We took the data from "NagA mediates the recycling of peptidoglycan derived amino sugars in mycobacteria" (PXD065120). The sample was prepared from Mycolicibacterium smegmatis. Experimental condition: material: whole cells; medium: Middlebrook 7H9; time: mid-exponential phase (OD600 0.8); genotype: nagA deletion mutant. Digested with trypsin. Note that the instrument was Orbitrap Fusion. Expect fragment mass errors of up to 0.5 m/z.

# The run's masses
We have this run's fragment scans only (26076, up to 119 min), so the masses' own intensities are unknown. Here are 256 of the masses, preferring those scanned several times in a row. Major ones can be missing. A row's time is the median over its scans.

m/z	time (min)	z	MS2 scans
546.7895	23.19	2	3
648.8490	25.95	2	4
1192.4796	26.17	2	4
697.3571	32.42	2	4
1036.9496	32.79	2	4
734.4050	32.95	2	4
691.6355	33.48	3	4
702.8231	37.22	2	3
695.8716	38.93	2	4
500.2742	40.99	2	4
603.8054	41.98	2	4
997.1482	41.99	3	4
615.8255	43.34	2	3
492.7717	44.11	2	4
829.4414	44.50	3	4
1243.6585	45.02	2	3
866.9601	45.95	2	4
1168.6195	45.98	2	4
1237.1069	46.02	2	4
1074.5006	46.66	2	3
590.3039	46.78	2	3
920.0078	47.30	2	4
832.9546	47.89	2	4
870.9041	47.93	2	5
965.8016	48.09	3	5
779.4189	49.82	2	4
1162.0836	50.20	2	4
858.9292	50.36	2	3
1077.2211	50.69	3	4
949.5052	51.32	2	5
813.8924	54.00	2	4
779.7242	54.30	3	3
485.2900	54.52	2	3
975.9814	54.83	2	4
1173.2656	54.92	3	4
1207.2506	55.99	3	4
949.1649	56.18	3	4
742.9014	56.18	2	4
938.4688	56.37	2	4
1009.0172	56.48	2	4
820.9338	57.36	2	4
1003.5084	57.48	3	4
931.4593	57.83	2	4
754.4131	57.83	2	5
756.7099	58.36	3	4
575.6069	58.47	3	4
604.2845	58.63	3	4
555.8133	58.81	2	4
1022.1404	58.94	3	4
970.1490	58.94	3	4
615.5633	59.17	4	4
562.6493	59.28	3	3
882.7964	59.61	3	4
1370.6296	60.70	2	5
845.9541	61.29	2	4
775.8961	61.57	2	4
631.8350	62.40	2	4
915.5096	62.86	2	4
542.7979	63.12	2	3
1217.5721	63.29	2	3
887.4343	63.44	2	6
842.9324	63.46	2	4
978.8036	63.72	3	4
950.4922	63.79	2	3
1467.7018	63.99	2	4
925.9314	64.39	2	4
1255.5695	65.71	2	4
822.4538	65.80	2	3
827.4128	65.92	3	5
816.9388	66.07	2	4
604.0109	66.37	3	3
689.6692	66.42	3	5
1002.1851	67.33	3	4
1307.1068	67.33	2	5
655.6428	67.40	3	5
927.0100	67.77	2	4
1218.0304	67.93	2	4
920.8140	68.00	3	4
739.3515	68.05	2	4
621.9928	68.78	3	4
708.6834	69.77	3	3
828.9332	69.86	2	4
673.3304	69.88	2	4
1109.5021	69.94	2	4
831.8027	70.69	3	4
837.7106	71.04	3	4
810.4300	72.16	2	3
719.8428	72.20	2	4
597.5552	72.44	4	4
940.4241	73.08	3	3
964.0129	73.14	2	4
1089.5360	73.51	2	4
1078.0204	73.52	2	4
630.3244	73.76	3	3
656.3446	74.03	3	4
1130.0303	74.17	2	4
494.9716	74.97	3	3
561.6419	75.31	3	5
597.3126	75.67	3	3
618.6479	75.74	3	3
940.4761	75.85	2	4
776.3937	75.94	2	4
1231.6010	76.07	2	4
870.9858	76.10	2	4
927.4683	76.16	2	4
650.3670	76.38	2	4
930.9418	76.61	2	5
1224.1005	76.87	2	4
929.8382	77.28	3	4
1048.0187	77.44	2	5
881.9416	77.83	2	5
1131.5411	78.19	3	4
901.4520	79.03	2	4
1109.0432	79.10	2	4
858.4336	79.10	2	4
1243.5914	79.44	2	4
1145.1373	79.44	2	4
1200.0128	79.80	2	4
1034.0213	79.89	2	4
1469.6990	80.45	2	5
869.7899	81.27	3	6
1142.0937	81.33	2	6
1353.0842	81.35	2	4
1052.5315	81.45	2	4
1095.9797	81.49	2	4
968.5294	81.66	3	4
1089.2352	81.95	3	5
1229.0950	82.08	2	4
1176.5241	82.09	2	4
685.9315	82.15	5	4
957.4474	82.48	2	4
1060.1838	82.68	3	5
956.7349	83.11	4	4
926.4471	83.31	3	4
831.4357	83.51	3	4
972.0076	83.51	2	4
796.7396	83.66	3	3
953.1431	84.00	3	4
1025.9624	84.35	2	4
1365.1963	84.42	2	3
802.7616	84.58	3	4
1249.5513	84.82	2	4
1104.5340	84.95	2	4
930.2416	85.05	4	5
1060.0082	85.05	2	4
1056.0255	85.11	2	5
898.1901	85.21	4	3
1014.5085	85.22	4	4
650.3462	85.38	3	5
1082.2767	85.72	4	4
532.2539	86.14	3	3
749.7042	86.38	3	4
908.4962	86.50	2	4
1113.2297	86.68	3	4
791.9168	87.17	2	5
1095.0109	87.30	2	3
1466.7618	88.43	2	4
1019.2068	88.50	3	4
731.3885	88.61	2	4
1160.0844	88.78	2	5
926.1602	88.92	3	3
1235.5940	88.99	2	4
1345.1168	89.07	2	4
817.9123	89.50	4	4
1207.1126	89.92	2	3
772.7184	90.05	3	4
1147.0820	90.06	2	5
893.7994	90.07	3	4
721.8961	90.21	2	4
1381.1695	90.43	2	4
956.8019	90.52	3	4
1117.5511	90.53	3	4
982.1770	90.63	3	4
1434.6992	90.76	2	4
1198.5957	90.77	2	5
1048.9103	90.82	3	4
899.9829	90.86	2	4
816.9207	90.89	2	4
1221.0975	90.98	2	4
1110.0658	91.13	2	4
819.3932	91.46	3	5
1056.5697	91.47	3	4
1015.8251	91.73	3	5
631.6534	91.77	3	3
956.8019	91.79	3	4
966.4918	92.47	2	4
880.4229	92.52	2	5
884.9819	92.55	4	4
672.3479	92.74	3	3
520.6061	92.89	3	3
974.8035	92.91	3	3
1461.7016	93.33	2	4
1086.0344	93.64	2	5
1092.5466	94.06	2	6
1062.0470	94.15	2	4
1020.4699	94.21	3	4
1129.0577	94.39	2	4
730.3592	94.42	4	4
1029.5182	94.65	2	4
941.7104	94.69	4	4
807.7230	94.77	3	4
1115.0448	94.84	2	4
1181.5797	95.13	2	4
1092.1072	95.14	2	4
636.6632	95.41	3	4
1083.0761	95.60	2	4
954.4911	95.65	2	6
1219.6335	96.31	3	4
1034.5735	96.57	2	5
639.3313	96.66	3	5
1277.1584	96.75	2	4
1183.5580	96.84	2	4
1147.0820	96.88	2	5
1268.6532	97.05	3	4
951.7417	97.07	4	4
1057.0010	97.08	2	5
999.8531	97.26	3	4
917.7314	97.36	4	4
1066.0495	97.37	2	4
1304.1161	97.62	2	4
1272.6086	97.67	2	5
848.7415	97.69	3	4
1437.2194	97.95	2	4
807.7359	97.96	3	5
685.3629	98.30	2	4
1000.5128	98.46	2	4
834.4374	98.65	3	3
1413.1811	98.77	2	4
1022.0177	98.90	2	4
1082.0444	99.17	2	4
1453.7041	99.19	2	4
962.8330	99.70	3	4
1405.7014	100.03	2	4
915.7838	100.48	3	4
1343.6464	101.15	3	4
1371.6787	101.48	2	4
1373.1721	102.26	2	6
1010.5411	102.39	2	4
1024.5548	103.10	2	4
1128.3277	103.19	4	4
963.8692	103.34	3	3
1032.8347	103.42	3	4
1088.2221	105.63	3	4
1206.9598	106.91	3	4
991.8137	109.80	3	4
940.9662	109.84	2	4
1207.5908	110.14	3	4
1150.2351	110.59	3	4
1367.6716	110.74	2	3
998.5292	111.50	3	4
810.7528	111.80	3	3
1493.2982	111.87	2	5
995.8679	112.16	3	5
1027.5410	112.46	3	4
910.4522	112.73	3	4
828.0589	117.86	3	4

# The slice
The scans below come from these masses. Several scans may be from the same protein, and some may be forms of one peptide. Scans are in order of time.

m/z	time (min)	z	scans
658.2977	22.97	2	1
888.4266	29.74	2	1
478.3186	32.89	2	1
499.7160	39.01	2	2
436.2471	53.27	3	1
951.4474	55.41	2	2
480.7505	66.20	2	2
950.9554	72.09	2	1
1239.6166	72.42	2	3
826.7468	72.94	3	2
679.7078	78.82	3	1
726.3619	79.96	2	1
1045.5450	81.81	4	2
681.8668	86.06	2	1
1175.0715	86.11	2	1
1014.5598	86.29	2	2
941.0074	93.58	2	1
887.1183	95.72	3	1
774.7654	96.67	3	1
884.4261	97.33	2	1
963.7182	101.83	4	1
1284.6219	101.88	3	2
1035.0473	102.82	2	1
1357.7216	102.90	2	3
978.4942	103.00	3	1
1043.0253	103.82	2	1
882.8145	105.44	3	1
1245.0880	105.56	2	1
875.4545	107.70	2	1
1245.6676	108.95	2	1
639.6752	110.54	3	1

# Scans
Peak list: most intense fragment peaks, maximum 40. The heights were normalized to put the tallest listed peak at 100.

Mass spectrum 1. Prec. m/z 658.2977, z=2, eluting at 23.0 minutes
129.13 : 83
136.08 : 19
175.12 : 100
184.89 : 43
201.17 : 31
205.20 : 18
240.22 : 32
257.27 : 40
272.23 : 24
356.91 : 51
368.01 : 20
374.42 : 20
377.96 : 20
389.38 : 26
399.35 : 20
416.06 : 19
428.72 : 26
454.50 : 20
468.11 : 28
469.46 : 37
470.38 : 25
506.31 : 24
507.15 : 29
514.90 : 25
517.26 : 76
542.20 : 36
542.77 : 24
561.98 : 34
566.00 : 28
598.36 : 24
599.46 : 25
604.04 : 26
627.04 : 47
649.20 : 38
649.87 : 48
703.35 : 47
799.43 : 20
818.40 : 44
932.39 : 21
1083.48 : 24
Potential peptides:
* TMAGHDSVPMNR (prob. 0.99)
Source protein: N-carbamoyl-L-amino acid amidohydrolase (MSMEG_0819, A0QQN5)
Peaks accounted for: 175.12 y1 +R; 517.26 y4 +PMN; 703.35 y6 +SV; 818.40 y7 +D; 507.15 y9 2+ +GH; 1083.48 y10 +A; 542.20 y10 2+; 799.43 b8; 272.23 y2-NH3; 598.36 y5-H2O; 205.20 a2; 649.20 precursor-H2O 2+

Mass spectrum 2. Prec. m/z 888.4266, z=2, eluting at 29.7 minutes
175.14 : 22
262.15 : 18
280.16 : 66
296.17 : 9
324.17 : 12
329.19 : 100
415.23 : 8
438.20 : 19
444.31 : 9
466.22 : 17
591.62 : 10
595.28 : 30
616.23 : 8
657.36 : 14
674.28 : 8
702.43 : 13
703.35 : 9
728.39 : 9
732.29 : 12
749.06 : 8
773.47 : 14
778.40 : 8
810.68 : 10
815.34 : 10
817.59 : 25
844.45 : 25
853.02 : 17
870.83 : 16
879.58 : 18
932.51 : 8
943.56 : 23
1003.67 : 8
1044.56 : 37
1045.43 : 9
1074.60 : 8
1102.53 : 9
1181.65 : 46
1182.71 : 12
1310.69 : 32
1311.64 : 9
Potential peptides:
* AAHWEHTVAVTEDGPR (prob. 0.99)
Source protein: Methionine aminopeptidase (map-1, I7FYA7)
Peaks accounted for: 175.14 y1 +R; 329.19 y3 +GP; 444.31 y4 +D; 674.28 y6 +TE; 773.47 y7 +V; 844.45 y8 +A; 943.56 y9 +V; 1044.56 y10 +T; 1181.65 y11 +H; 591.62 y11 2+; 1310.69 y12 +E; 749.06 y13 2+ +W; 817.59 y14 2+ +H; 853.02 y15 2+ +A; 280.16 b3 +AAH; 466.22 b4 +W; 595.28 b5 +E; 732.29 b6 +H; 932.51 b8 +TV; 1003.67 b9 +A; 1102.53 b10 +V; 657.36 y6-NH3; 262.15 b3-H2O; 815.34 b7-H2O; 438.20 a4; 1074.60 a10; 879.58 precursor-H2O 2+; 1045.43 y10 isotope; 1182.71 y11 isotope; 1311.64 y12 isotope

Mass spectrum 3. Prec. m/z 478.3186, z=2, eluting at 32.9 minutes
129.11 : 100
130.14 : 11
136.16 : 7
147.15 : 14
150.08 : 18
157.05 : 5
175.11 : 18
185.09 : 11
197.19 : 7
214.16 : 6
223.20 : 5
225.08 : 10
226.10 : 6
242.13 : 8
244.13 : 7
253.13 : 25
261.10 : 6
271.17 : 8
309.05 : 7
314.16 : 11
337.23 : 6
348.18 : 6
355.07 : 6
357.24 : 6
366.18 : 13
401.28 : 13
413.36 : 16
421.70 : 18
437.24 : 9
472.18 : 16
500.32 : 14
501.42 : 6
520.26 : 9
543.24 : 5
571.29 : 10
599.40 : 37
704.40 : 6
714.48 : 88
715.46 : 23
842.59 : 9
Potential peptides:
* IKDVVIIR (prob. 0.99)
Source protein: Fatty-acid-CoA ligase FadD23 (MSMEI_4614, I7GE05)
Peaks accounted for: 175.11 y1 +R; 401.28 y3 +II; 500.32 y4 +V; 599.40 y5 +V; 714.48 y6 +D; 842.59 y7 +K; 421.70 y7 2+; 242.13 b2 +IK; 357.24 b3 +D; 157.05 y1-H2O; 271.17 y2-NH3; 225.08 b2-NH3; 214.16 a2; 501.42 y4 isotope; 715.46 y6 isotope

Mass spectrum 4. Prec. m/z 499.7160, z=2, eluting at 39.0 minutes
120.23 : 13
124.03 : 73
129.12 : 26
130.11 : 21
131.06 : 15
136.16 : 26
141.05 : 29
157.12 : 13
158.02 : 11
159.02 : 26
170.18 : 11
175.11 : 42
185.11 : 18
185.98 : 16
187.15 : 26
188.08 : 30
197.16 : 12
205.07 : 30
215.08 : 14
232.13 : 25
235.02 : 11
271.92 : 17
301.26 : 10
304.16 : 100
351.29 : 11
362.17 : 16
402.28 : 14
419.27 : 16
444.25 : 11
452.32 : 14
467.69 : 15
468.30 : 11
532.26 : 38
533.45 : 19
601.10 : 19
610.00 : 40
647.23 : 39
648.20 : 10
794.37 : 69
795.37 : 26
Potential peptides:
* GM(+15.99)FDLDER (prob. 0.99)
Source protein: Phosphopantetheine adenylyltransferase (coaD, A0QV16)
Peaks accounted for: 175.11 y1 +R; 304.16 y2 +E; 419.27 y3 +D; 532.26 y4 +L; 647.23 y5 +D; 794.37 y6 +F; 205.07 b2 +GM(+15.99); 157.12 y1-H2O; 187.15 b2-H2O; 120.23 imm. F; 648.20 y5 isotope; 795.37 y6 isotope

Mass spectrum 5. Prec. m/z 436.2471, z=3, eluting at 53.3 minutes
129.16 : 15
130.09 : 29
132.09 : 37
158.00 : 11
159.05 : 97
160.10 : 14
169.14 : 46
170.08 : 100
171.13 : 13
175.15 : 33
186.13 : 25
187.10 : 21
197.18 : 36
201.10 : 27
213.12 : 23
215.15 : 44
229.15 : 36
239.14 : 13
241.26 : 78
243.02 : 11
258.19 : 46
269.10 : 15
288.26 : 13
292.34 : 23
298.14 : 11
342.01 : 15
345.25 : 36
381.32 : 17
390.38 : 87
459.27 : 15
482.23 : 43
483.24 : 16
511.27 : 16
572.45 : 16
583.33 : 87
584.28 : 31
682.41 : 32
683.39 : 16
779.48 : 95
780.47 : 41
Potential peptides:
* WVELPVTHGIR (prob. 0.99)
Source protein: Phosphoglycerate mutase family protein (MSMEG_1926, A0QTQ4)
Peaks accounted for: 175.15 y1 +R; 288.26 y2 +I; 345.25 y3 +G; 482.23 y4 +H; 583.33 y5 +T; 292.34 y5 2+; 682.41 y6 +V; 342.01 y6 2+; 779.48 y7 +P; 390.38 y7 2+; 511.27 y9 2+ +EL; 381.32 y7-H2O 2+; 258.19 a2; 159.05 imm. W; 483.24 y4 isotope; 584.28 y5 isotope; 683.39 y6 isotope; 780.47 y7 isotope

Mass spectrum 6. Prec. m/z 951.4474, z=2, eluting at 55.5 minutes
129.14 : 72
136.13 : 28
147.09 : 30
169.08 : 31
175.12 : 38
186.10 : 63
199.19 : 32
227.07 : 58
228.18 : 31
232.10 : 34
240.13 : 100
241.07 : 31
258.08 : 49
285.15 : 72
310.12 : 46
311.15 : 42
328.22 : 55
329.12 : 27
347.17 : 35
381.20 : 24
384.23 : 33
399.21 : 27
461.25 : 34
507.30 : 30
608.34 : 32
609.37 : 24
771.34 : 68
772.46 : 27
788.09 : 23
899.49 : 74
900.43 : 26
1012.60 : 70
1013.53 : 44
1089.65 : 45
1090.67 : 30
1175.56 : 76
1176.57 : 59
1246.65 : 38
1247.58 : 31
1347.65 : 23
Potential peptides:
* EQAPETAYLQYTSGSTR (prob. 0.99)
Source protein: Fatty-acid-CoA ligase FadD23 (MSMEI_4614, I7GE05)
Peaks accounted for: 175.12 y1 +R; 507.30 y5; 608.34 y6 +T; 771.34 y7 +Y; 899.49 y8 +Q; 1012.60 y9 +L; 1175.56 y10 +Y; 1246.65 y11 +A; 1347.65 y12 +T; 258.08 b2 +EQ; 329.12 b3 +A; 240.13 b2-H2O; 136.13 imm. Y; 772.46 y7 isotope; 900.43 y8 isotope; 1013.53 y9 isotope; 1176.57 y10 isotope; 1247.58 y11 isotope

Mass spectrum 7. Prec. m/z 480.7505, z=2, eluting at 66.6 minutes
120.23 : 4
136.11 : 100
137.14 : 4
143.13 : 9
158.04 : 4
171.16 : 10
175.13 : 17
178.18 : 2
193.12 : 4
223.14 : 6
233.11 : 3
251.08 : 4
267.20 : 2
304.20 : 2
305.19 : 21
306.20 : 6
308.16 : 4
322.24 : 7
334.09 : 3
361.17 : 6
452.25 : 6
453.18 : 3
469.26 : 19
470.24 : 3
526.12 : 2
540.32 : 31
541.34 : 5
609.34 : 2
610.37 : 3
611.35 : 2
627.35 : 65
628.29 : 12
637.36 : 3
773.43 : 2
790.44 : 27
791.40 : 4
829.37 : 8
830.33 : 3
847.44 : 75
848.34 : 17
Potential peptides:
* LGYSAFFR (prob. 0.99)
Source protein: Monooxygenase (MSMEG_0702, A0QQC1)
Peaks accounted for: 175.13 y1 +R; 322.24 y2 +F; 469.26 y3 +F; 540.32 y4 +A; 627.35 y5 +S; 790.44 y6 +Y; 847.44 y7 +G; 171.16 b2 +LG; 334.09 b3 +Y; 158.04 y1-NH3; 304.20 y2-H2O; 452.25 y3-NH3; 609.34 y5-H2O; 610.37 y5-NH3; 773.43 y6-NH3; 829.37 y7-H2O; 143.13 a2; 305.19 y2-NH3 or y5-H2O 2+; 120.23 imm. F; 136.11 imm. Y; 470.24 y3 isotope; 541.34 y4 isotope; 628.29 y5 isotope; 791.40 y6 isotope; 848.34 y7 isotope

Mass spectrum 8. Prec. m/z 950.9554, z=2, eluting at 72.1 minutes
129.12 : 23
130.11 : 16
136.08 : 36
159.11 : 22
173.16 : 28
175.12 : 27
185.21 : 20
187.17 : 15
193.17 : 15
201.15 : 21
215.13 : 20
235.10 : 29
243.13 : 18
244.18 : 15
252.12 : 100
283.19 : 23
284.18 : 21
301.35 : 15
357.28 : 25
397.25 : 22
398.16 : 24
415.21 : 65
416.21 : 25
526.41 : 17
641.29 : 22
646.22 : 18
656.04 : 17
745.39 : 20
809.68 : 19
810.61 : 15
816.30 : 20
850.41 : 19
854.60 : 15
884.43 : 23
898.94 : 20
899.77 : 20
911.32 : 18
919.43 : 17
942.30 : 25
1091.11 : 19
Potential peptides:
* NHYPDDIEATVQEITR (prob. 0.90)
Source protein: Fatty-acid-CoA ligase FadD23 (MSMEI_4614, I7GE05)
Peaks accounted for: 175.12 y1 +R; 646.22 y5; 745.39 y6 +V; 252.12 b2 +NH; 415.21 b3 +Y; 235.10 b2-NH3; 397.25 b3-H2O; 398.16 b3-NH3; 136.08 imm. Y; 416.21 b3 isotope

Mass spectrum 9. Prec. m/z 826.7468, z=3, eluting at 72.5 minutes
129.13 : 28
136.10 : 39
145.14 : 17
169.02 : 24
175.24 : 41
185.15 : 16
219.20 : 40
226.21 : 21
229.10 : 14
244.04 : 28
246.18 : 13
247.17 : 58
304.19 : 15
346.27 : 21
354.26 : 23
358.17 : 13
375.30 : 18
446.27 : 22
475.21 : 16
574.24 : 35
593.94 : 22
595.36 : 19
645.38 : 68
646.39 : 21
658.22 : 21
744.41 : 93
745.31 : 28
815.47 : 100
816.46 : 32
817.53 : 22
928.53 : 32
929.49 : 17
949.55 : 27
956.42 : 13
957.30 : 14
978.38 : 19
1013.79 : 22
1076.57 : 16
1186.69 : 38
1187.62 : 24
Potential peptides:
* VFVEPQQGATYSDQLAVAQAAER (prob. 0.99)
Source protein: Monooxygenase (MSMEG_0702, A0QQC1)
Peaks accounted for: 175.24 y1 +R; 304.19 y2 +E; 375.30 y3 +A; 446.27 y4 +A; 574.24 y5 +Q; 645.38 y6 +A; 744.41 y7 +V; 815.47 y8 +A; 928.53 y9 +L; 247.17 b2 +VF; 346.27 b3 +V; 475.21 b4 +E; 956.42 b9; 358.17 y3-NH3; 219.20 a2; 136.10 imm. Y; 646.39 y6 isotope; 745.31 y7 isotope; 816.46 y8 isotope; 929.49 y9 isotope

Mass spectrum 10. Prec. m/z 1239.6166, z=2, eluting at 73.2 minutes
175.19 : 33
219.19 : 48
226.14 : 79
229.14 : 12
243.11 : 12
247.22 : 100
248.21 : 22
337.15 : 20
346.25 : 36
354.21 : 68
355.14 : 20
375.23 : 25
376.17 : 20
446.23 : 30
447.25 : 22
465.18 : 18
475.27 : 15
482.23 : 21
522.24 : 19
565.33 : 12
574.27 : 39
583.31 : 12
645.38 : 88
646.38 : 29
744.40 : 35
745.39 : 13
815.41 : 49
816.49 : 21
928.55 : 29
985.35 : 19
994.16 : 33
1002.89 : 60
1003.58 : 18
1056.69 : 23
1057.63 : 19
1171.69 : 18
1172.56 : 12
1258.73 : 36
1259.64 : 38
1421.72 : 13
The same neutral mass as scan 9, in a different charge state. The peaks in common include scan 9's y1, y3, y4, y5, y6, y7, y8 and y9.
Potential peptides:
* VFVEPQQGATYSDQLAVAQAAER (prob. 0.99)
Source protein: Monooxygenase (MSMEG_0702, A0QQC1)
Peaks accounted for: 175.19 y1 +R; 375.23 y3 +AE; 446.23 y4 +A; 574.27 y5 +Q; 645.38 y6 +A; 744.40 y7 +V; 815.41 y8 +A; 928.55 y9 +L; 1056.69 y10 +Q; 1171.69 y11 +D; 1258.73 y12 +S; 1421.72 y13 +Y; 1002.89 y19 2+; 247.22 b2 +VF; 346.25 b3 +V; 475.27 b4 +E; 229.14 b2-H2O; 219.19 a2; 646.38 y6 isotope; 745.39 y7 isotope; 816.49 y8 isotope; 1172.56 y11 isotope

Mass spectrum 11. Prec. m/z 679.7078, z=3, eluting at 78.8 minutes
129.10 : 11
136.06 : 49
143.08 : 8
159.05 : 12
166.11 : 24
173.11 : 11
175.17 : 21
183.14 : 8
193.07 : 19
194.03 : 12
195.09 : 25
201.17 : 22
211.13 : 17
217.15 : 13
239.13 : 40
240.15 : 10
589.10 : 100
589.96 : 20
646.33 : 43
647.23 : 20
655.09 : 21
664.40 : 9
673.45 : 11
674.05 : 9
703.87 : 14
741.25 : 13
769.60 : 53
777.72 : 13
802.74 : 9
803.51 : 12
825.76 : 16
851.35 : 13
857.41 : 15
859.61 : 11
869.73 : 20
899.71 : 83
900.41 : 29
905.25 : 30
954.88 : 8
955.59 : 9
Potential peptides:
* EVASLGGDVSALLPSPVNRR (prob. 0.90)
Source protein: Phosphopantetheine adenylyltransferase (coaD, A0QV16)
Peaks accounted for: 175.17 y1 +R; 166.11 y2 2+ +R; 655.09 y12 2+; 741.25 y14 2+ +GD; 769.60 y15 2+ +G; 869.73 y17 2+ +SL; 905.25 y18 2+ +A; 954.88 y19 2+ +V; 211.13 b2-H2O; 201.17 a2; 674.05 precursor-H2O 3+

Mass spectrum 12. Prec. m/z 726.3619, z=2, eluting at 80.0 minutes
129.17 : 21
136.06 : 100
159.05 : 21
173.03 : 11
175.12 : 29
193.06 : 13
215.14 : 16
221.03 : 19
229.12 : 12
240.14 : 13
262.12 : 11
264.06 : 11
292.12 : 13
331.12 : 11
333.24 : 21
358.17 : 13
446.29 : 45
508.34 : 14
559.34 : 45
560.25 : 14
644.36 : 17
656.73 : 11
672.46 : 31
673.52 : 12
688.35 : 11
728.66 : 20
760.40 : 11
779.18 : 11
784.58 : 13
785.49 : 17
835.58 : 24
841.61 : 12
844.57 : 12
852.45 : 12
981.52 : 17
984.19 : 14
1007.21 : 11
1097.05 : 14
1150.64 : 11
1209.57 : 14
Potential peptides:
* IEDIEQWYISR (prob. 0.99)
Source protein: Pantothenate kinase (coaA, A0R2V9)
Peaks accounted for: 175.12 y1 +R; 262.12 y2 +S; 852.45 y6; 981.52 y7 +E; 1209.57 y9 +DI; 358.17 b3 +IED; 215.14 a2; 136.06 imm. Y; 159.05 imm. W

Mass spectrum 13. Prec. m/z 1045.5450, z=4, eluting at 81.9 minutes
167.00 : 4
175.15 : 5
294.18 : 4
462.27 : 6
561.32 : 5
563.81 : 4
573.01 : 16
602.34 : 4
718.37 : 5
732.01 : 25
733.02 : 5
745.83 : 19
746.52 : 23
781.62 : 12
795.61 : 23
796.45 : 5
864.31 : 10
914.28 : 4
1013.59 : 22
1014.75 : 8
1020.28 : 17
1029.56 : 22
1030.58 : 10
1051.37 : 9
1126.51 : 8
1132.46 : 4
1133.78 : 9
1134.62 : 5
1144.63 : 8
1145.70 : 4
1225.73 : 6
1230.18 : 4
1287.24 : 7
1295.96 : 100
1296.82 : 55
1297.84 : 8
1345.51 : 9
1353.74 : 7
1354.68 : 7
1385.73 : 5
Potential peptides:
* FRGEVEPVDPVAGHVPGAVNLPSTGLLNPDGTLRDEAQVR (prob. 0.90)
Source protein: Sulfurtransferase (MSMEG_3238, A0QXB3)
Peaks accounted for: 175.15 y1 +R; 602.34 y5; 1144.63 y10; 573.01 y10 2+; 1020.28 y19 2+; 1133.78 y21 2+ +NL; 1295.96 y25 2+; 864.31 y25 3+; 1345.51 y26 2+ +V; 1051.37 y31 3+; 718.37 b6; 1029.56 b9 +PVD; 1126.51 b10 +P; 1225.73 b11 +V; 1353.74 b13 +AG; 745.83 b14 2+ +H; 795.61 b15 2+ +V; 462.27 a4; 561.32 a5; 1030.58 b9 isotope; 1145.70 y10 isotope

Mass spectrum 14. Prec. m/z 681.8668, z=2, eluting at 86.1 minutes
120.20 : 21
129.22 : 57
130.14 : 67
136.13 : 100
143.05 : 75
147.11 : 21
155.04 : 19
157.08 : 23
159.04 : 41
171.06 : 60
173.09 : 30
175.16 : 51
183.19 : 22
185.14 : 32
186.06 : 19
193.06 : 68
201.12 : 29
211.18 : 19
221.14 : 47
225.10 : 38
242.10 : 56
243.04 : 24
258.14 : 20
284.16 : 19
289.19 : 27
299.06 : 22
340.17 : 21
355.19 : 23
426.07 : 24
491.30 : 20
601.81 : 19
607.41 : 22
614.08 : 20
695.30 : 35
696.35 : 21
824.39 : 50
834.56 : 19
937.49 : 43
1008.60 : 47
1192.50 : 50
Potential peptides:
* AVALALEYLEDR (prob. 0.99)
Source protein: Phosphoglycerate mutase family protein (MSMEG_1926, A0QTQ4)
Peaks accounted for: 175.16 y1 +R; 695.30 y5; 824.39 y6 +E; 937.49 y7 +L; 1008.60 y8 +A; 1192.50 y10 +AL; 171.06 b2 +AV; 242.10 b3 +A; 355.19 b4 +L; 426.07 b5 +A; 157.08 y1-H2O; 143.05 a2; 136.13 imm. Y; 696.35 y5 isotope

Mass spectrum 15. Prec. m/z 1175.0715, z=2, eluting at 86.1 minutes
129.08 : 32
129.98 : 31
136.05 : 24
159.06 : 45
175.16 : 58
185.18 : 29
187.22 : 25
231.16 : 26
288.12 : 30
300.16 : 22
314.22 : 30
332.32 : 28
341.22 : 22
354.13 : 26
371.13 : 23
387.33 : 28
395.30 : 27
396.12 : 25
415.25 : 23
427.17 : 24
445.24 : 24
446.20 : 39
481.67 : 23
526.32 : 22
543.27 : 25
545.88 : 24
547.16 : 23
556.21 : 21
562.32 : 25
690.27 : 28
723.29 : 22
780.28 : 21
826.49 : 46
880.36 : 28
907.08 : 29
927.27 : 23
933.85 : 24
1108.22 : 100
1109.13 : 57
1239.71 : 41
Potential peptides:
* TETTFGASIDSPSAGTPTGPWLR (prob. 0.90)
Source protein: Fatty-acid-CoA ligase FadD23 (MSMEI_4614, I7GE05)
Peaks accounted for: 175.16 y1 +R; 288.12 y2 +L; 826.49 y7; 1239.71 y12; 231.16 b2 +TE; 332.32 b3 +T; 314.22 b3-H2O; 415.25 b4-H2O; 562.32 b5-H2O; 690.27 b7-H2O; 159.06 imm. W

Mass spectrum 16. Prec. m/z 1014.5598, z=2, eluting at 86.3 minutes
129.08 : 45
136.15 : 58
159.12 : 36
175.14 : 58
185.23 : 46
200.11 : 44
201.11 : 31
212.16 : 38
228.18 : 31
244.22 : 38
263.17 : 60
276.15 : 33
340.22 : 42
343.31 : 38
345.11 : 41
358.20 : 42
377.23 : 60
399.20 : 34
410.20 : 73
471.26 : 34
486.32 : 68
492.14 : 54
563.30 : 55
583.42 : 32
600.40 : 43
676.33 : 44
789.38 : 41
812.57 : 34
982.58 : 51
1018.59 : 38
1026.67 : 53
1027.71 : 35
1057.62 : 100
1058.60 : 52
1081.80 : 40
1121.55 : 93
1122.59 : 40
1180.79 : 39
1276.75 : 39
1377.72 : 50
Potential peptides:
* ASAQFDEVVVAVLVNPNKK (prob. 0.90)
Source protein: Phosphopantetheine adenylyltransferase (coaD, A0QV16)
Peaks accounted for: 486.32 y4; 600.40 y5 +N; 812.57 y7 +LV; 982.58 y9 +AV; 1081.80 y10 +V; 1180.79 y11 +V; 159.12 b2 +AS; 358.20 b4 +AQ; 129.08 y1-H2O; 212.16 b3-H2O; 340.22 b4-H2O

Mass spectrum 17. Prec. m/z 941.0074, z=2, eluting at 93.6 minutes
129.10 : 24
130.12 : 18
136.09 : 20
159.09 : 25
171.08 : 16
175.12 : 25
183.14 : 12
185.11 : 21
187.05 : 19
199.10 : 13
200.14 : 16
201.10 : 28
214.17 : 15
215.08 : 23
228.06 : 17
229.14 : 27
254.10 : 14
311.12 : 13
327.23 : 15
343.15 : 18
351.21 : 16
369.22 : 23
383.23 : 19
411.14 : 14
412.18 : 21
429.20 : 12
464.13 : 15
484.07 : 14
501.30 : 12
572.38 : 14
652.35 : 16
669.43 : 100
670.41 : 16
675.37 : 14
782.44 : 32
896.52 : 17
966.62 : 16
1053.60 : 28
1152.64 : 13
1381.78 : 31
Potential peptides:
* EVASLGGDVSALLPSPVNR (prob. 0.99)
Source protein: Phosphopantetheine adenylyltransferase (coaD, A0QV16)
Peaks accounted for: 175.12 y1 +R; 572.38 y5; 669.43 y6 +P; 782.44 y7 +L; 966.62 y9 +AL; 484.07 y9 2+; 1053.60 y10 +S; 1152.64 y11 +V; 1381.78 y14 +GGD; 229.14 b2 +EV; 652.35 y6-NH3; 369.22 b4-H2O; 201.10 a2; 670.41 y6 isotope

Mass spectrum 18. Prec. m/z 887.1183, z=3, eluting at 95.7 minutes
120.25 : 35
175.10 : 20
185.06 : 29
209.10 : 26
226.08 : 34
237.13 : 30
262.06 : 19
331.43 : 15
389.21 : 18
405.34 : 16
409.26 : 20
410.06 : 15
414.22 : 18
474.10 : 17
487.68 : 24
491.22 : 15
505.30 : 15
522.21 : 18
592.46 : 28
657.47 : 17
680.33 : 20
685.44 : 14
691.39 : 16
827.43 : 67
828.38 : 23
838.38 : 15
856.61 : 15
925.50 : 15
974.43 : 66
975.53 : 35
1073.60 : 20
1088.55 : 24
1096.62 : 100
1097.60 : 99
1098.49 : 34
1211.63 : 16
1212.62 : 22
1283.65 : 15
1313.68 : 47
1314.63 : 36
Potential peptides:
* HVAGVDTFFVATTPQYSFVSSSLAK (prob. 0.99)
Source protein: Phosphopantetheine adenylyltransferase (coaD, A0QV16)
Peaks accounted for: 505.30 y5; 592.46 y6 +S; 691.39 y7 +V; 838.38 y8 +F; 925.50 y9 +S; 1088.55 y10 +Y; 1313.68 y12 +PQ; 657.47 y12 2+; 237.13 b2 +HV; 680.33 b7; 827.43 b8 +F; 414.22 b8 2+; 974.43 b9 +F; 487.68 b9 2+; 1073.60 b10 +V; 209.10 a2; 120.25 imm. F; 828.38 b8 isotope; 975.53 b9 isotope; 1314.63 y12 isotope

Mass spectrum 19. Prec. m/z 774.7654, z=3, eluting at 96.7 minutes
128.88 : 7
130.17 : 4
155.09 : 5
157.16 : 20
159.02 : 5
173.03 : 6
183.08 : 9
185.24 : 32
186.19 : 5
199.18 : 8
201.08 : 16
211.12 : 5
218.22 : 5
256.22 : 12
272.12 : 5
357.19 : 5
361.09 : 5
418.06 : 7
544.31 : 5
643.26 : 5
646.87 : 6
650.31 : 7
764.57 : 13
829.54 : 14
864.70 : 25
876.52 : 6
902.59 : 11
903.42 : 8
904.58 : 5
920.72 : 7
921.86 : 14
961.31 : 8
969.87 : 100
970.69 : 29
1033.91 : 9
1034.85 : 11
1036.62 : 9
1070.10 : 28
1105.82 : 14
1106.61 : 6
Potential peptides:
* LAAEPLAELQLRDPLVFSSPR (prob. 0.90)
Source protein: Phosphoglycerate mutase family protein (MSMEG_1926, A0QTQ4)
Peaks accounted for: 272.12 y2 +PR; 902.59 y8; 764.57 y13 2+; 864.70 y15 2+ +AE; 969.87 y17 2+ +PL; 646.87 y17 3+; 1033.91 y18 2+ +E; 185.24 b2 +LA; 256.22 b3 +A; 1036.62 b10; 157.16 a2 or y1-H2O; 903.42 y8 isotope

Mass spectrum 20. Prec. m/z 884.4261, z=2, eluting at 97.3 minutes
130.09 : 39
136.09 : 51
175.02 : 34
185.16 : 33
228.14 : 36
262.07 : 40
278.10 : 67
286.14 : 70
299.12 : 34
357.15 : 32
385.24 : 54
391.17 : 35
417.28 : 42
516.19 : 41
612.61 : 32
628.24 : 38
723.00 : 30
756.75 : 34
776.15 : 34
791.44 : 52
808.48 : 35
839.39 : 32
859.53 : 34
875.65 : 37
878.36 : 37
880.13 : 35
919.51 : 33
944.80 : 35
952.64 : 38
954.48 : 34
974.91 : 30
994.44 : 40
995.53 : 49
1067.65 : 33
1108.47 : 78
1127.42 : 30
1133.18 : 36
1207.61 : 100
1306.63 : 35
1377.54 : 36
Potential peptides:
* YNLAVVNWFNEEGGR (prob. 0.99)
Source protein: N-carbamoyl-L-amino acid amidohydrolase (MSMEG_0819, A0QQN5)
Peaks accounted for: 175.02 y1 +R; 808.48 y7; 994.44 y8 +W; 1108.47 y9 +N; 1207.61 y10 +V; 1306.63 y11 +V; 1377.54 y12 +A; 278.10 b2 +YN; 391.17 b3 +L; 875.65 precursor-H2O 2+

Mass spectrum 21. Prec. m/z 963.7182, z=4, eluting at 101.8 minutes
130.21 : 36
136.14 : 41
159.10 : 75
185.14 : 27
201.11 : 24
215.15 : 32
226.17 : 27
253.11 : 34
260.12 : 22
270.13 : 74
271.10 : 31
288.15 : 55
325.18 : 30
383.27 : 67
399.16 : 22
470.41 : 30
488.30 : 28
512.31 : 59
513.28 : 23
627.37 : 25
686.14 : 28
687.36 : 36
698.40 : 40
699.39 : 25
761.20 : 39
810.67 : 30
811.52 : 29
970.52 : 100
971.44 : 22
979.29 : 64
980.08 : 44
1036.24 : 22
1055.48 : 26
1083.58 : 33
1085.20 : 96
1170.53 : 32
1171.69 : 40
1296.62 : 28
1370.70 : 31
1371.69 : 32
Potential peptides:
* WTLAEPNGEQAYLDGHLPGAVYVSLDDELADHTVR (prob. 0.90)
Source protein: Sulfurtransferase (MSMEG_3238, A0QXB3)
Peaks accounted for: 512.31 y4; 627.37 y5 +D; 811.52 y7 +LA; 1055.48 y9 +DE; 1170.53 y10 +D; 1370.70 y12 +SL; 686.14 y12 2+; 979.29 y18 2+; 288.15 b2 +WT; 201.11 b3 2+ +L; 270.13 b2-H2O; 383.27 b3-H2O; 260.12 a2; 698.40 y6 or b6; 136.14 imm. Y; 159.10 imm. W; 513.28 y4 isotope; 1371.69 y12 isotope

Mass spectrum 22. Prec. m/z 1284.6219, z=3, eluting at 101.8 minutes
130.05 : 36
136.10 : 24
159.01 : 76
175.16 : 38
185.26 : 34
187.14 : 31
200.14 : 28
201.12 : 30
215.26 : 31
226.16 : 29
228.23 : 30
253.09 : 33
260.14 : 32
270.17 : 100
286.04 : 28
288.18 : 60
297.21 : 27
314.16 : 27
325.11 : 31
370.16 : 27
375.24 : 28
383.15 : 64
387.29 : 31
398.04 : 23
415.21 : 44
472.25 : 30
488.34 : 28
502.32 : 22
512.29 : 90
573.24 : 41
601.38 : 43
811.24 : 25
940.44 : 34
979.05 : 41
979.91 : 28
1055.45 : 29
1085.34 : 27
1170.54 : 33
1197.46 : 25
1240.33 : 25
Same neutral mass as scan 21, in a different charge state and at about the same time. Recurring here: scan 21's b2, y4, y7, y9, y10 and y18 2+.
Potential peptides:
* WTLAEPNGEQAYLDGHLPGAVYVSLDDELADHTVR (prob. 0.90)
Source protein: Sulfurtransferase (MSMEG_3238, A0QXB3)
Peaks accounted for: 175.16 y1 +R; 375.24 y3 +TV; 512.29 y4 +H; 314.16 y5 2+ +D; 811.24 y7 +LA; 940.44 y8 +E; 1055.45 y9 +D; 1170.54 y10 +D; 979.05 y18 2+; 288.18 b2 +WT; 472.25 b4 +LA; 601.38 b5 +E; 1197.46 b11; 270.17 b2-H2O; 260.14 a2; 136.10 imm. Y; 159.01 imm. W

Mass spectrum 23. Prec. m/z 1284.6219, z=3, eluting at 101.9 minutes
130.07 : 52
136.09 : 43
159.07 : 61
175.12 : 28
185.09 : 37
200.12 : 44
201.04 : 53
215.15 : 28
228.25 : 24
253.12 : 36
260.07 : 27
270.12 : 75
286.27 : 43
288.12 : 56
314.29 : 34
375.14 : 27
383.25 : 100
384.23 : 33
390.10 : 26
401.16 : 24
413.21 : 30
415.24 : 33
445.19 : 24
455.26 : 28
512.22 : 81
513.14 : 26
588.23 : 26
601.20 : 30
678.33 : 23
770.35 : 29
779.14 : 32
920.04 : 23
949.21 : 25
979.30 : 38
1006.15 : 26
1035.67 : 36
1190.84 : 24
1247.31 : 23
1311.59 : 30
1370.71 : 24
The same precursor as scan 22 and at about the same time. Shared peaks include scan 22's b2, b5, y1, y3, y4, y5 2+ and y18 2+.
Potential peptides:
* WTLAEPNGEQAYLDGHLPGAVYVSLDDELADHTVR (prob. 0.90)
Source protein: Sulfurtransferase (MSMEG_3238, A0QXB3)
Peaks accounted for: 175.12 y1 +R; 375.14 y3 +TV; 512.22 y4 +H; 314.29 y5 2+ +D; 1370.71 y12; 979.30 y18 2+; 1035.67 y19 2+ +L; 288.12 b2 +WT; 401.16 b3 +L; 601.20 b5 +AE; 270.12 b2-H2O; 383.25 b3-H2O; 260.07 a2; 136.09 imm. Y; 159.07 imm. W; 384.23 b3-H2O isotope; 513.14 y4 isotope

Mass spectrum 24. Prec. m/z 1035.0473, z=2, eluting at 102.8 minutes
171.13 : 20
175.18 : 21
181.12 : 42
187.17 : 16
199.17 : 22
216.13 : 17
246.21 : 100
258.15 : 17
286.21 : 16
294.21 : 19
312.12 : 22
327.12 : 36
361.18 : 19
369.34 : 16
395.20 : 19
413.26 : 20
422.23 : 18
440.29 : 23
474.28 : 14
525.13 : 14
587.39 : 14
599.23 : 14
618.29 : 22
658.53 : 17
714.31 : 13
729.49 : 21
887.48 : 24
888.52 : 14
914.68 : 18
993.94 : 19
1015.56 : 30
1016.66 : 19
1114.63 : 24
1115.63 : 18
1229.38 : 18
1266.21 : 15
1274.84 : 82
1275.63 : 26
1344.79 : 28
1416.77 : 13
Potential peptides:
* GALPTLTADDVQSAAALIDAR (prob. 0.99)
Source protein: Sulfurtransferase (MSMEG_3238, A0QXB3)
Peaks accounted for: 175.18 y1 +R; 246.21 y2 +A; 361.18 y3 +D; 474.28 y4 +I; 587.39 y5 +L; 658.53 y6 +A; 729.49 y7 +A; 887.48 y9 +SA; 1015.56 y10 +Q; 1114.63 y11 +V; 1344.79 y13 +DD; 914.68 y18 2+; 440.29 b5; 422.23 b5-H2O; 888.52 y9 isotope; 1016.66 y10 isotope; 1115.63 y11 isotope

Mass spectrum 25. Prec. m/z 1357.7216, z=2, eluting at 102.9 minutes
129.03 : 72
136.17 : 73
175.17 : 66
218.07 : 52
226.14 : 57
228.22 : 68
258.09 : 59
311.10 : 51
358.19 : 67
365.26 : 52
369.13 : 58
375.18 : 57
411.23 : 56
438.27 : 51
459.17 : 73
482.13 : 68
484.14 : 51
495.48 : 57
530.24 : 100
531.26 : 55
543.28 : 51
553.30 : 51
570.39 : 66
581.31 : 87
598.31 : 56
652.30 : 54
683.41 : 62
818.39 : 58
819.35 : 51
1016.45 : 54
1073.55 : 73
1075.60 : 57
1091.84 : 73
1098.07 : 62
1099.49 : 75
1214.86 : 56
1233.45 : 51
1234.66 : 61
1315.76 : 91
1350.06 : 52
Potential peptides:
* SNSPLVGTSTEIVDKLGPFIEAGVQR (prob. 0.60)
Source protein: Monooxygenase (MSMEG_0702, A0QQC1), if the peptide is right
Peaks accounted for: 175.17 y1 +R; 459.17 y4 +GVQ; 530.24 y5 +A; 1016.45 y9; 598.31 b6; 369.13 b4-NH3; 482.13 b5-NH3; 581.31 b6-NH3; 1073.55 y10 or b11

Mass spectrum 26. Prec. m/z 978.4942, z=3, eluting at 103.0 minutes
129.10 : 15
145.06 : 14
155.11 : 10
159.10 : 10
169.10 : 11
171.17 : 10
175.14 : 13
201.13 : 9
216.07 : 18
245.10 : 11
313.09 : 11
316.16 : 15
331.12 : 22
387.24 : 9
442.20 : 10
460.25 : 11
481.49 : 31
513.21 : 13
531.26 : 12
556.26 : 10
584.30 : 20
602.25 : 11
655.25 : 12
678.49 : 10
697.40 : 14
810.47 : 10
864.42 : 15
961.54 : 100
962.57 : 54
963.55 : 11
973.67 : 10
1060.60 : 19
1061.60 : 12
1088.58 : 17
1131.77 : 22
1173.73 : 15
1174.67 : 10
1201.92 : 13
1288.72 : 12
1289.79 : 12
Potential peptides:
* SGADEAAAPVYSHLLYDIVPGEYQIVR (prob. 0.99)
Source protein: Pantothenate kinase (coaA, A0R2V9)
Peaks accounted for: 175.14 y1 +R; 387.24 y3 +IV; 678.49 y5 +YQ; 864.42 y7 +GE; 961.54 y8 +P; 481.49 y8 2+; 1060.60 y9 +V; 1173.73 y10 +I; 1288.72 y11 +D; 145.06 b2 +SG; 216.07 b3 +A; 331.12 b4 +D; 460.25 b5 +E; 531.26 b6 +A; 602.25 b7 +A; 313.09 b4-H2O; 442.20 b5-H2O; 513.21 b6-H2O; 584.30 b7-H2O; 655.25 b8-H2O; 962.57 y8 isotope; 1061.60 y9 isotope; 1174.67 y10 isotope

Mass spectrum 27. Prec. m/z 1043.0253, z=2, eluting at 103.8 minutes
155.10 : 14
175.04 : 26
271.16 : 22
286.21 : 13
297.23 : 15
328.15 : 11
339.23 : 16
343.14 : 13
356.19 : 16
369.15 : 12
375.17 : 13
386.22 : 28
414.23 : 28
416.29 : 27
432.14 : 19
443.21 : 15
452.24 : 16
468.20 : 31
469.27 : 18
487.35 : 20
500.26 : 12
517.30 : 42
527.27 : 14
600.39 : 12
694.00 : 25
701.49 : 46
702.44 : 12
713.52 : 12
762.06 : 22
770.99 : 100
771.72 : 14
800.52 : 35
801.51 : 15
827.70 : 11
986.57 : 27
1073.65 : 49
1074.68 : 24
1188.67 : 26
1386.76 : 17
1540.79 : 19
Potential peptides:
* MAGDGLPGPTDSWVTLAGIAR (prob. 0.99)
Source protein: Monooxygenase (MSMEG_0702, A0QQC1)
Peaks accounted for: 416.29 y4; 487.35 y5 +A; 600.39 y6 +L; 701.49 y7 +T; 800.52 y8 +V; 986.57 y9 +W; 1073.65 y10 +S; 1188.67 y11 +D; 1386.76 y13 +PT; 694.00 y13 2+; 1540.79 y15 +PG; 770.99 y15 2+; 827.70 y16 2+ +L; 375.17 b4; 432.14 b5 +G; 713.52 y14-H2O 2+; 762.06 y15-H2O 2+; 414.23 b5-H2O; 527.27 b6-H2O; 517.30 a6; 175.04 a2 or y1; 702.44 y7 isotope; 801.51 y8 isotope; 1074.68 y10 isotope

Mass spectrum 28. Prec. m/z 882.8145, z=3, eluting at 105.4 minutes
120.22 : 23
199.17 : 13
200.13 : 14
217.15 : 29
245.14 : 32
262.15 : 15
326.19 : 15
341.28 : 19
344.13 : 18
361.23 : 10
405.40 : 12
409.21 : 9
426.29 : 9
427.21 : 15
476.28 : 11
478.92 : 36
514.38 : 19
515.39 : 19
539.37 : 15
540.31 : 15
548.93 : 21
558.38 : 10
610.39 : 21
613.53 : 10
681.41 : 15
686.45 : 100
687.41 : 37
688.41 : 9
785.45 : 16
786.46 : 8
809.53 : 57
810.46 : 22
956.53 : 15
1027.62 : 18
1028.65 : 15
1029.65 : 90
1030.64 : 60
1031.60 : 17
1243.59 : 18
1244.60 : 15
Potential peptides:
* RTPALAAQFASEFNIPFVPLDTLK (prob. 0.99)
Source protein: Monooxygenase (MSMEG_0702, A0QQC1)
Peaks accounted for: 361.23 y3 +TLK; 476.28 y4 +D; 686.45 y6 +PL; 785.45 y7 +V; 1029.65 y9 +PF; 426.29 b4; 539.37 b5 +L; 610.39 b6 +A; 681.41 b7 +A; 341.28 b7 2+; 405.40 b8 2+ +Q; 956.53 b9 +F; 478.92 b9 2+; 1027.62 b10 +A; 514.38 b10 2+; 1243.59 b12 +SE; 409.21 b4-NH3; 613.53 b12-H2O 2+; 809.53 b8 or b15 2+; 120.22 imm. F; 687.41 y6 isotope; 786.46 y7 isotope; 1030.64 y9 isotope; 1244.60 b12 isotope

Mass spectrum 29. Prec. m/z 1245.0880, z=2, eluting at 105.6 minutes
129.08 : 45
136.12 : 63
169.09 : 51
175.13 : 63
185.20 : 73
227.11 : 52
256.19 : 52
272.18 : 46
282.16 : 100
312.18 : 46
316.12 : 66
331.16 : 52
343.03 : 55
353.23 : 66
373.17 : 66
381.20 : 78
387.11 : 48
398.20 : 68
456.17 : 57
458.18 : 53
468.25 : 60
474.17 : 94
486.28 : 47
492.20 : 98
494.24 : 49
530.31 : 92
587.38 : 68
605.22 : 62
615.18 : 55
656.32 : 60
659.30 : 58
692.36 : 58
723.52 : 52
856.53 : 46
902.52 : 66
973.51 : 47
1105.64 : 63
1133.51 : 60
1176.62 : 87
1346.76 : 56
Potential peptides:
* SADSMIYSAAFVLC(+57.02)AGADEAQIAK (prob. 0.90)
Source protein: Monooxygenase (MSMEG_0702, A0QQC1)
Peaks accounted for: 331.16 y3 +IAK; 530.31 y5 +AQ; 659.30 y6 +E; 902.52 y9 +GAD; 973.51 y10 +A; 1133.51 y11 +C(+57.02); 492.20 b5; 605.22 b6 +I; 129.08 y1-H2O; 343.03 b4-H2O; 474.17 b5-H2O; 136.12 imm. Y

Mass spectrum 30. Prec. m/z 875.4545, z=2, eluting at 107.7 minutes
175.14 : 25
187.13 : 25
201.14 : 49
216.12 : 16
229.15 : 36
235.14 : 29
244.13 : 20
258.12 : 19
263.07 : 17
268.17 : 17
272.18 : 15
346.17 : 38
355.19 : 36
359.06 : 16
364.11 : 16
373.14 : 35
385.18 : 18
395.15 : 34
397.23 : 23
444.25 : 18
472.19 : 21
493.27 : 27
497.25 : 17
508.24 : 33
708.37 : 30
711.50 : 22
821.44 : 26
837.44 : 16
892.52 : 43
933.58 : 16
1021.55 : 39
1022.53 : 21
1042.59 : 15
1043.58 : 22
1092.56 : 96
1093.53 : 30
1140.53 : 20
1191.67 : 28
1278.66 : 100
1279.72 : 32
Potential peptides:
* DLSGVSVAEALAEIGYR (prob. 0.99)
Source protein: N-carbamoyl-L-amino acid amidohydrolase (MSMEG_0819, A0QQN5)
Peaks accounted for: 175.14 y1 +R; 395.15 y3 +GY; 508.24 y4 +I; 708.37 y6 +AE; 821.44 y7 +L; 892.52 y8 +A; 1021.55 y9 +E; 1092.56 y10 +A; 1191.67 y11 +V; 1278.66 y12 +S; 229.15 b2 +DL; 373.14 b4 +SG; 472.19 b5 +V; 1042.59 b11; 355.19 b4-H2O; 201.14 a2; 444.25 a5; 1022.53 y9 isotope; 1093.53 y10 isotope; 1279.72 y12 isotope

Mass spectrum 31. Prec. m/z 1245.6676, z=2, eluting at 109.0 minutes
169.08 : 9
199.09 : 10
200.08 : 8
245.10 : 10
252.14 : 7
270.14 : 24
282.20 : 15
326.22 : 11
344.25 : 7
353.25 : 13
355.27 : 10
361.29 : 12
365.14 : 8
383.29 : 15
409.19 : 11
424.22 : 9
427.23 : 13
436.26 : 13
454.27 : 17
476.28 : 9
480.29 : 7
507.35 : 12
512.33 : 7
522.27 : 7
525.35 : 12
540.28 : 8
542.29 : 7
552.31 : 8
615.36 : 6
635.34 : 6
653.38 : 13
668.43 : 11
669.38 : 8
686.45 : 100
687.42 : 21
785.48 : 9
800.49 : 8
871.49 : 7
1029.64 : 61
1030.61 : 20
Compared with scan 28, the neutral mass is about 156.10 Da lighter. The peaks in common include scan 28's y3, y4, y6, y7 and y9. Moved by the same mass: that scan's b4 to 270.14 (b3 here), b5 to 383.29 (b4 here), b6 to 454.27 (b5 here), b7 to 525.35 (b6 here), b9 to 800.49 (b8 here).
Potential peptides:
* TPALAAQFASEFNIPFVPLDTLK (prob. 0.99)
Source protein: Monooxygenase (MSMEG_0702, A0QQC1)
Peaks accounted for: 361.29 y3 +TLK; 476.28 y4 +D; 686.45 y6 +PL; 785.48 y7 +V; 1029.64 y9 +PF; 199.09 b2 +TP; 270.14 b3 +A; 383.29 b4 +L; 454.27 b5 +A; 525.35 b6 +A; 653.38 b7 +Q; 800.49 b8 +F; 871.49 b9 +A; 344.25 y3-NH3; 668.43 y6-H2O; 252.14 b3-H2O; 365.14 b4-H2O; 436.26 b5-H2O; 507.35 b6-H2O; 635.34 b7-H2O; 355.27 a4; 687.42 y6 isotope; 1030.61 y9 isotope

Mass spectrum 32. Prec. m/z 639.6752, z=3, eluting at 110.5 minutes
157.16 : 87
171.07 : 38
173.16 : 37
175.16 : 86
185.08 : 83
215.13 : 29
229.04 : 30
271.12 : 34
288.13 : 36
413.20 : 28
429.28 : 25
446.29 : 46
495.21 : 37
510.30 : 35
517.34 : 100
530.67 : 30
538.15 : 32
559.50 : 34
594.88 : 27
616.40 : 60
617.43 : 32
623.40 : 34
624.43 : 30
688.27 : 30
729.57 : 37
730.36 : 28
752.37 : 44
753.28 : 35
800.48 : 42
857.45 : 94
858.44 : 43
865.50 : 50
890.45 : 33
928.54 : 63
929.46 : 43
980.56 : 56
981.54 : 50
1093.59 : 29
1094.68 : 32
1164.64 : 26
Potential peptides:
* TSAELDAMAVAGALVASALR (prob. 0.99)
Source protein: Methionine aminopeptidase (map-1, I7FYA7)
Peaks accounted for: 175.16 y1 +R; 288.13 y2 +L; 446.29 y4 +SA; 517.34 y5 +A; 616.40 y6 +V; 729.57 y7 +L; 800.48 y8 +A; 857.45 y9 +G; 928.54 y10 +A; 688.27 b7; 890.45 b9 +MA; 495.21 b10 2+ +V; 530.67 b11 2+ +A; 559.50 b12 2+ +G; 594.88 b13 2+ +A; 157.16 y1-H2O; 171.07 b2-H2O; 429.28 y4-NH3 or y9 2+; 617.43 y6 isotope; 858.44 y9 isotope; 929.46 y10 isotope

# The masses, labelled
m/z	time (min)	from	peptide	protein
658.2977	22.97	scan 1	TMAGHDSVPMNR	N-carbamoyl-L-amino acid amidohydrolase (A0QQN5)
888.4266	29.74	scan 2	AAHWEHTVAVTEDGPR	map-1
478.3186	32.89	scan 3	IKDVVIIR	Fatty-acid-CoA ligase FadD23 (I7GE05)
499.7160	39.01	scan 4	GM(+15.99)FDLDER	coaD
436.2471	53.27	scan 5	WVELPVTHGIR	Phosphoglycerate mutase family protein (A0QTQ4)
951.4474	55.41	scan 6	EQAPETAYLQYTSGSTR	Fatty-acid-CoA ligase FadD23 (I7GE05)
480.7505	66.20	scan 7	LGYSAFFR	Monooxygenase (A0QQC1)
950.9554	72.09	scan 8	NHYPDDIEATVQEITR	Fatty-acid-CoA ligase FadD23 (I7GE05)
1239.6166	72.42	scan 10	VFVEPQQGATYSDQLAVAQAAER	Monooxygenase (A0QQC1)
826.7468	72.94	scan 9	VFVEPQQGATYSDQLAVAQAAER	Monooxygenase (A0QQC1)
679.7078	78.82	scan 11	EVASLGGDVSALLPSPVNRR	coaD
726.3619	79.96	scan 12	IEDIEQWYISR	coaA
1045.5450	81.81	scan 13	FRGEVEPVDPVAGHVPGAVNLPSTGLLNPDGTLRDEAQVR	Sulfurtransferase (A0QXB3)
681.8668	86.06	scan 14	AVALALEYLEDR	Phosphoglycerate mutase family protein (A0QTQ4)
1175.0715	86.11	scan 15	TETTFGASIDSPSAGTPTGPWLR	Fatty-acid-CoA ligase FadD23 (I7GE05)
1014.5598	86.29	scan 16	ASAQFDEVVVAVLVNPNKK	coaD
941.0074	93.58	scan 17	EVASLGGDVSALLPSPVNR	coaD
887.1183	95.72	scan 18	HVAGVDTFFVATTPQYSFVSSSLAK	coaD
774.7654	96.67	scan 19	LAAEPLAELQLRDPLVFSSPR	Phosphoglycerate mutase family protein (A0QTQ4)
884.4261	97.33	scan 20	YNLAVVNWFNEEGGR	N-carbamoyl-L-amino acid amidohydrolase (A0QQN5)
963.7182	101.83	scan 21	WTLAEPNGEQAYLDGHLPGAVYVSLDDELADHTVR	Sulfurtransferase (A0QXB3)
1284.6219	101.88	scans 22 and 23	WTLAEPNGEQAYLDGHLPGAVYVSLDDELADHTVR	Sulfurtransferase (A0QXB3)
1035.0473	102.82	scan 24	GALPTLTADDVQSAAALIDAR	Sulfurtransferase (A0QXB3)
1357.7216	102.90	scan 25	SNSPLVGTSTEIVDKLGPFIEAGVQR (uncertain)	Monooxygenase (A0QQC1), if the peptide is right
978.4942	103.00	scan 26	SGADEAAAPVYSHLLYDIVPGEYQIVR	coaA
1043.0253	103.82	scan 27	MAGDGLPGPTDSWVTLAGIAR	Monooxygenase (A0QQC1)
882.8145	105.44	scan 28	RTPALAAQFASEFNIPFVPLDTLK	Monooxygenase (A0QQC1)
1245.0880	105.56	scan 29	SADSMIYSAAFVLC(+57.02)AGADEAQIAK	Monooxygenase (A0QQC1)
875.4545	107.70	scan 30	DLSGVSVAEALAEIGYR	N-carbamoyl-L-amino acid amidohydrolase (A0QQN5)
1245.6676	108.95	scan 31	TPALAAQFASEFNIPFVPLDTLK	Monooxygenase (A0QQC1)
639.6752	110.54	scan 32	TSAELDAMAVAGALVASALR	map-1

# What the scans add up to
- Scans 1, 20 and 30: 3 peptides of N-carbamoyl-L-amino acid amidohydrolase (MSMEG_0819, A0QQN5). These scans cover residues 120-134, 159-175 and 355-366 of its 419 residues.
- Scans 2 and 32: 2 peptides of Methionine aminopeptidase (map-1, I7FYA7). These scans cover residues 17-36 and 246-261 of its 265 residues.
- Scans 3, 6, 8 and 15: 4 peptides of Fatty-acid-CoA ligase FadD23 (MSMEI_4614, I7GE05). These scans cover residues 159-175, 418-440, 458-465 and 468-483 of its 577 residues.
- Scans 4, 11, 16, 17 and 18: 5 peptides of Phosphopantetheine adenylyltransferase (coaD, A0QV16). These scans cover residues 24-50 and 107-151 of its 158 residues.
- Scans 5, 14 and 19: 3 peptides of Phosphoglycerate mutase family protein (MSMEG_1926, A0QTQ4). These scans cover residues 42-62, 129-140 and 158-168 of its 203 residues.
- Scans 7, 9, 10, 27, 28, 29 and 31: 6 peptides of Monooxygenase (MSMEG_0702, A0QQC1). These scans cover residues 5-35, 42-62, 183-206 and 222-245 of its 310 residues. Scan 25 may belong here too.
- Scans 12 and 26: 2 peptides of Pantothenate kinase (coaA, A0R2V9). These scans cover residues 167-193 and 228-238 of its 312 residues.
- Scans 13, 21, 22, 23 and 24: 3 peptides of Sulfurtransferase (MSMEG_3238, A0QXB3). These scans cover residues 32-66, 159-179 and 184-223 of its 286 residues.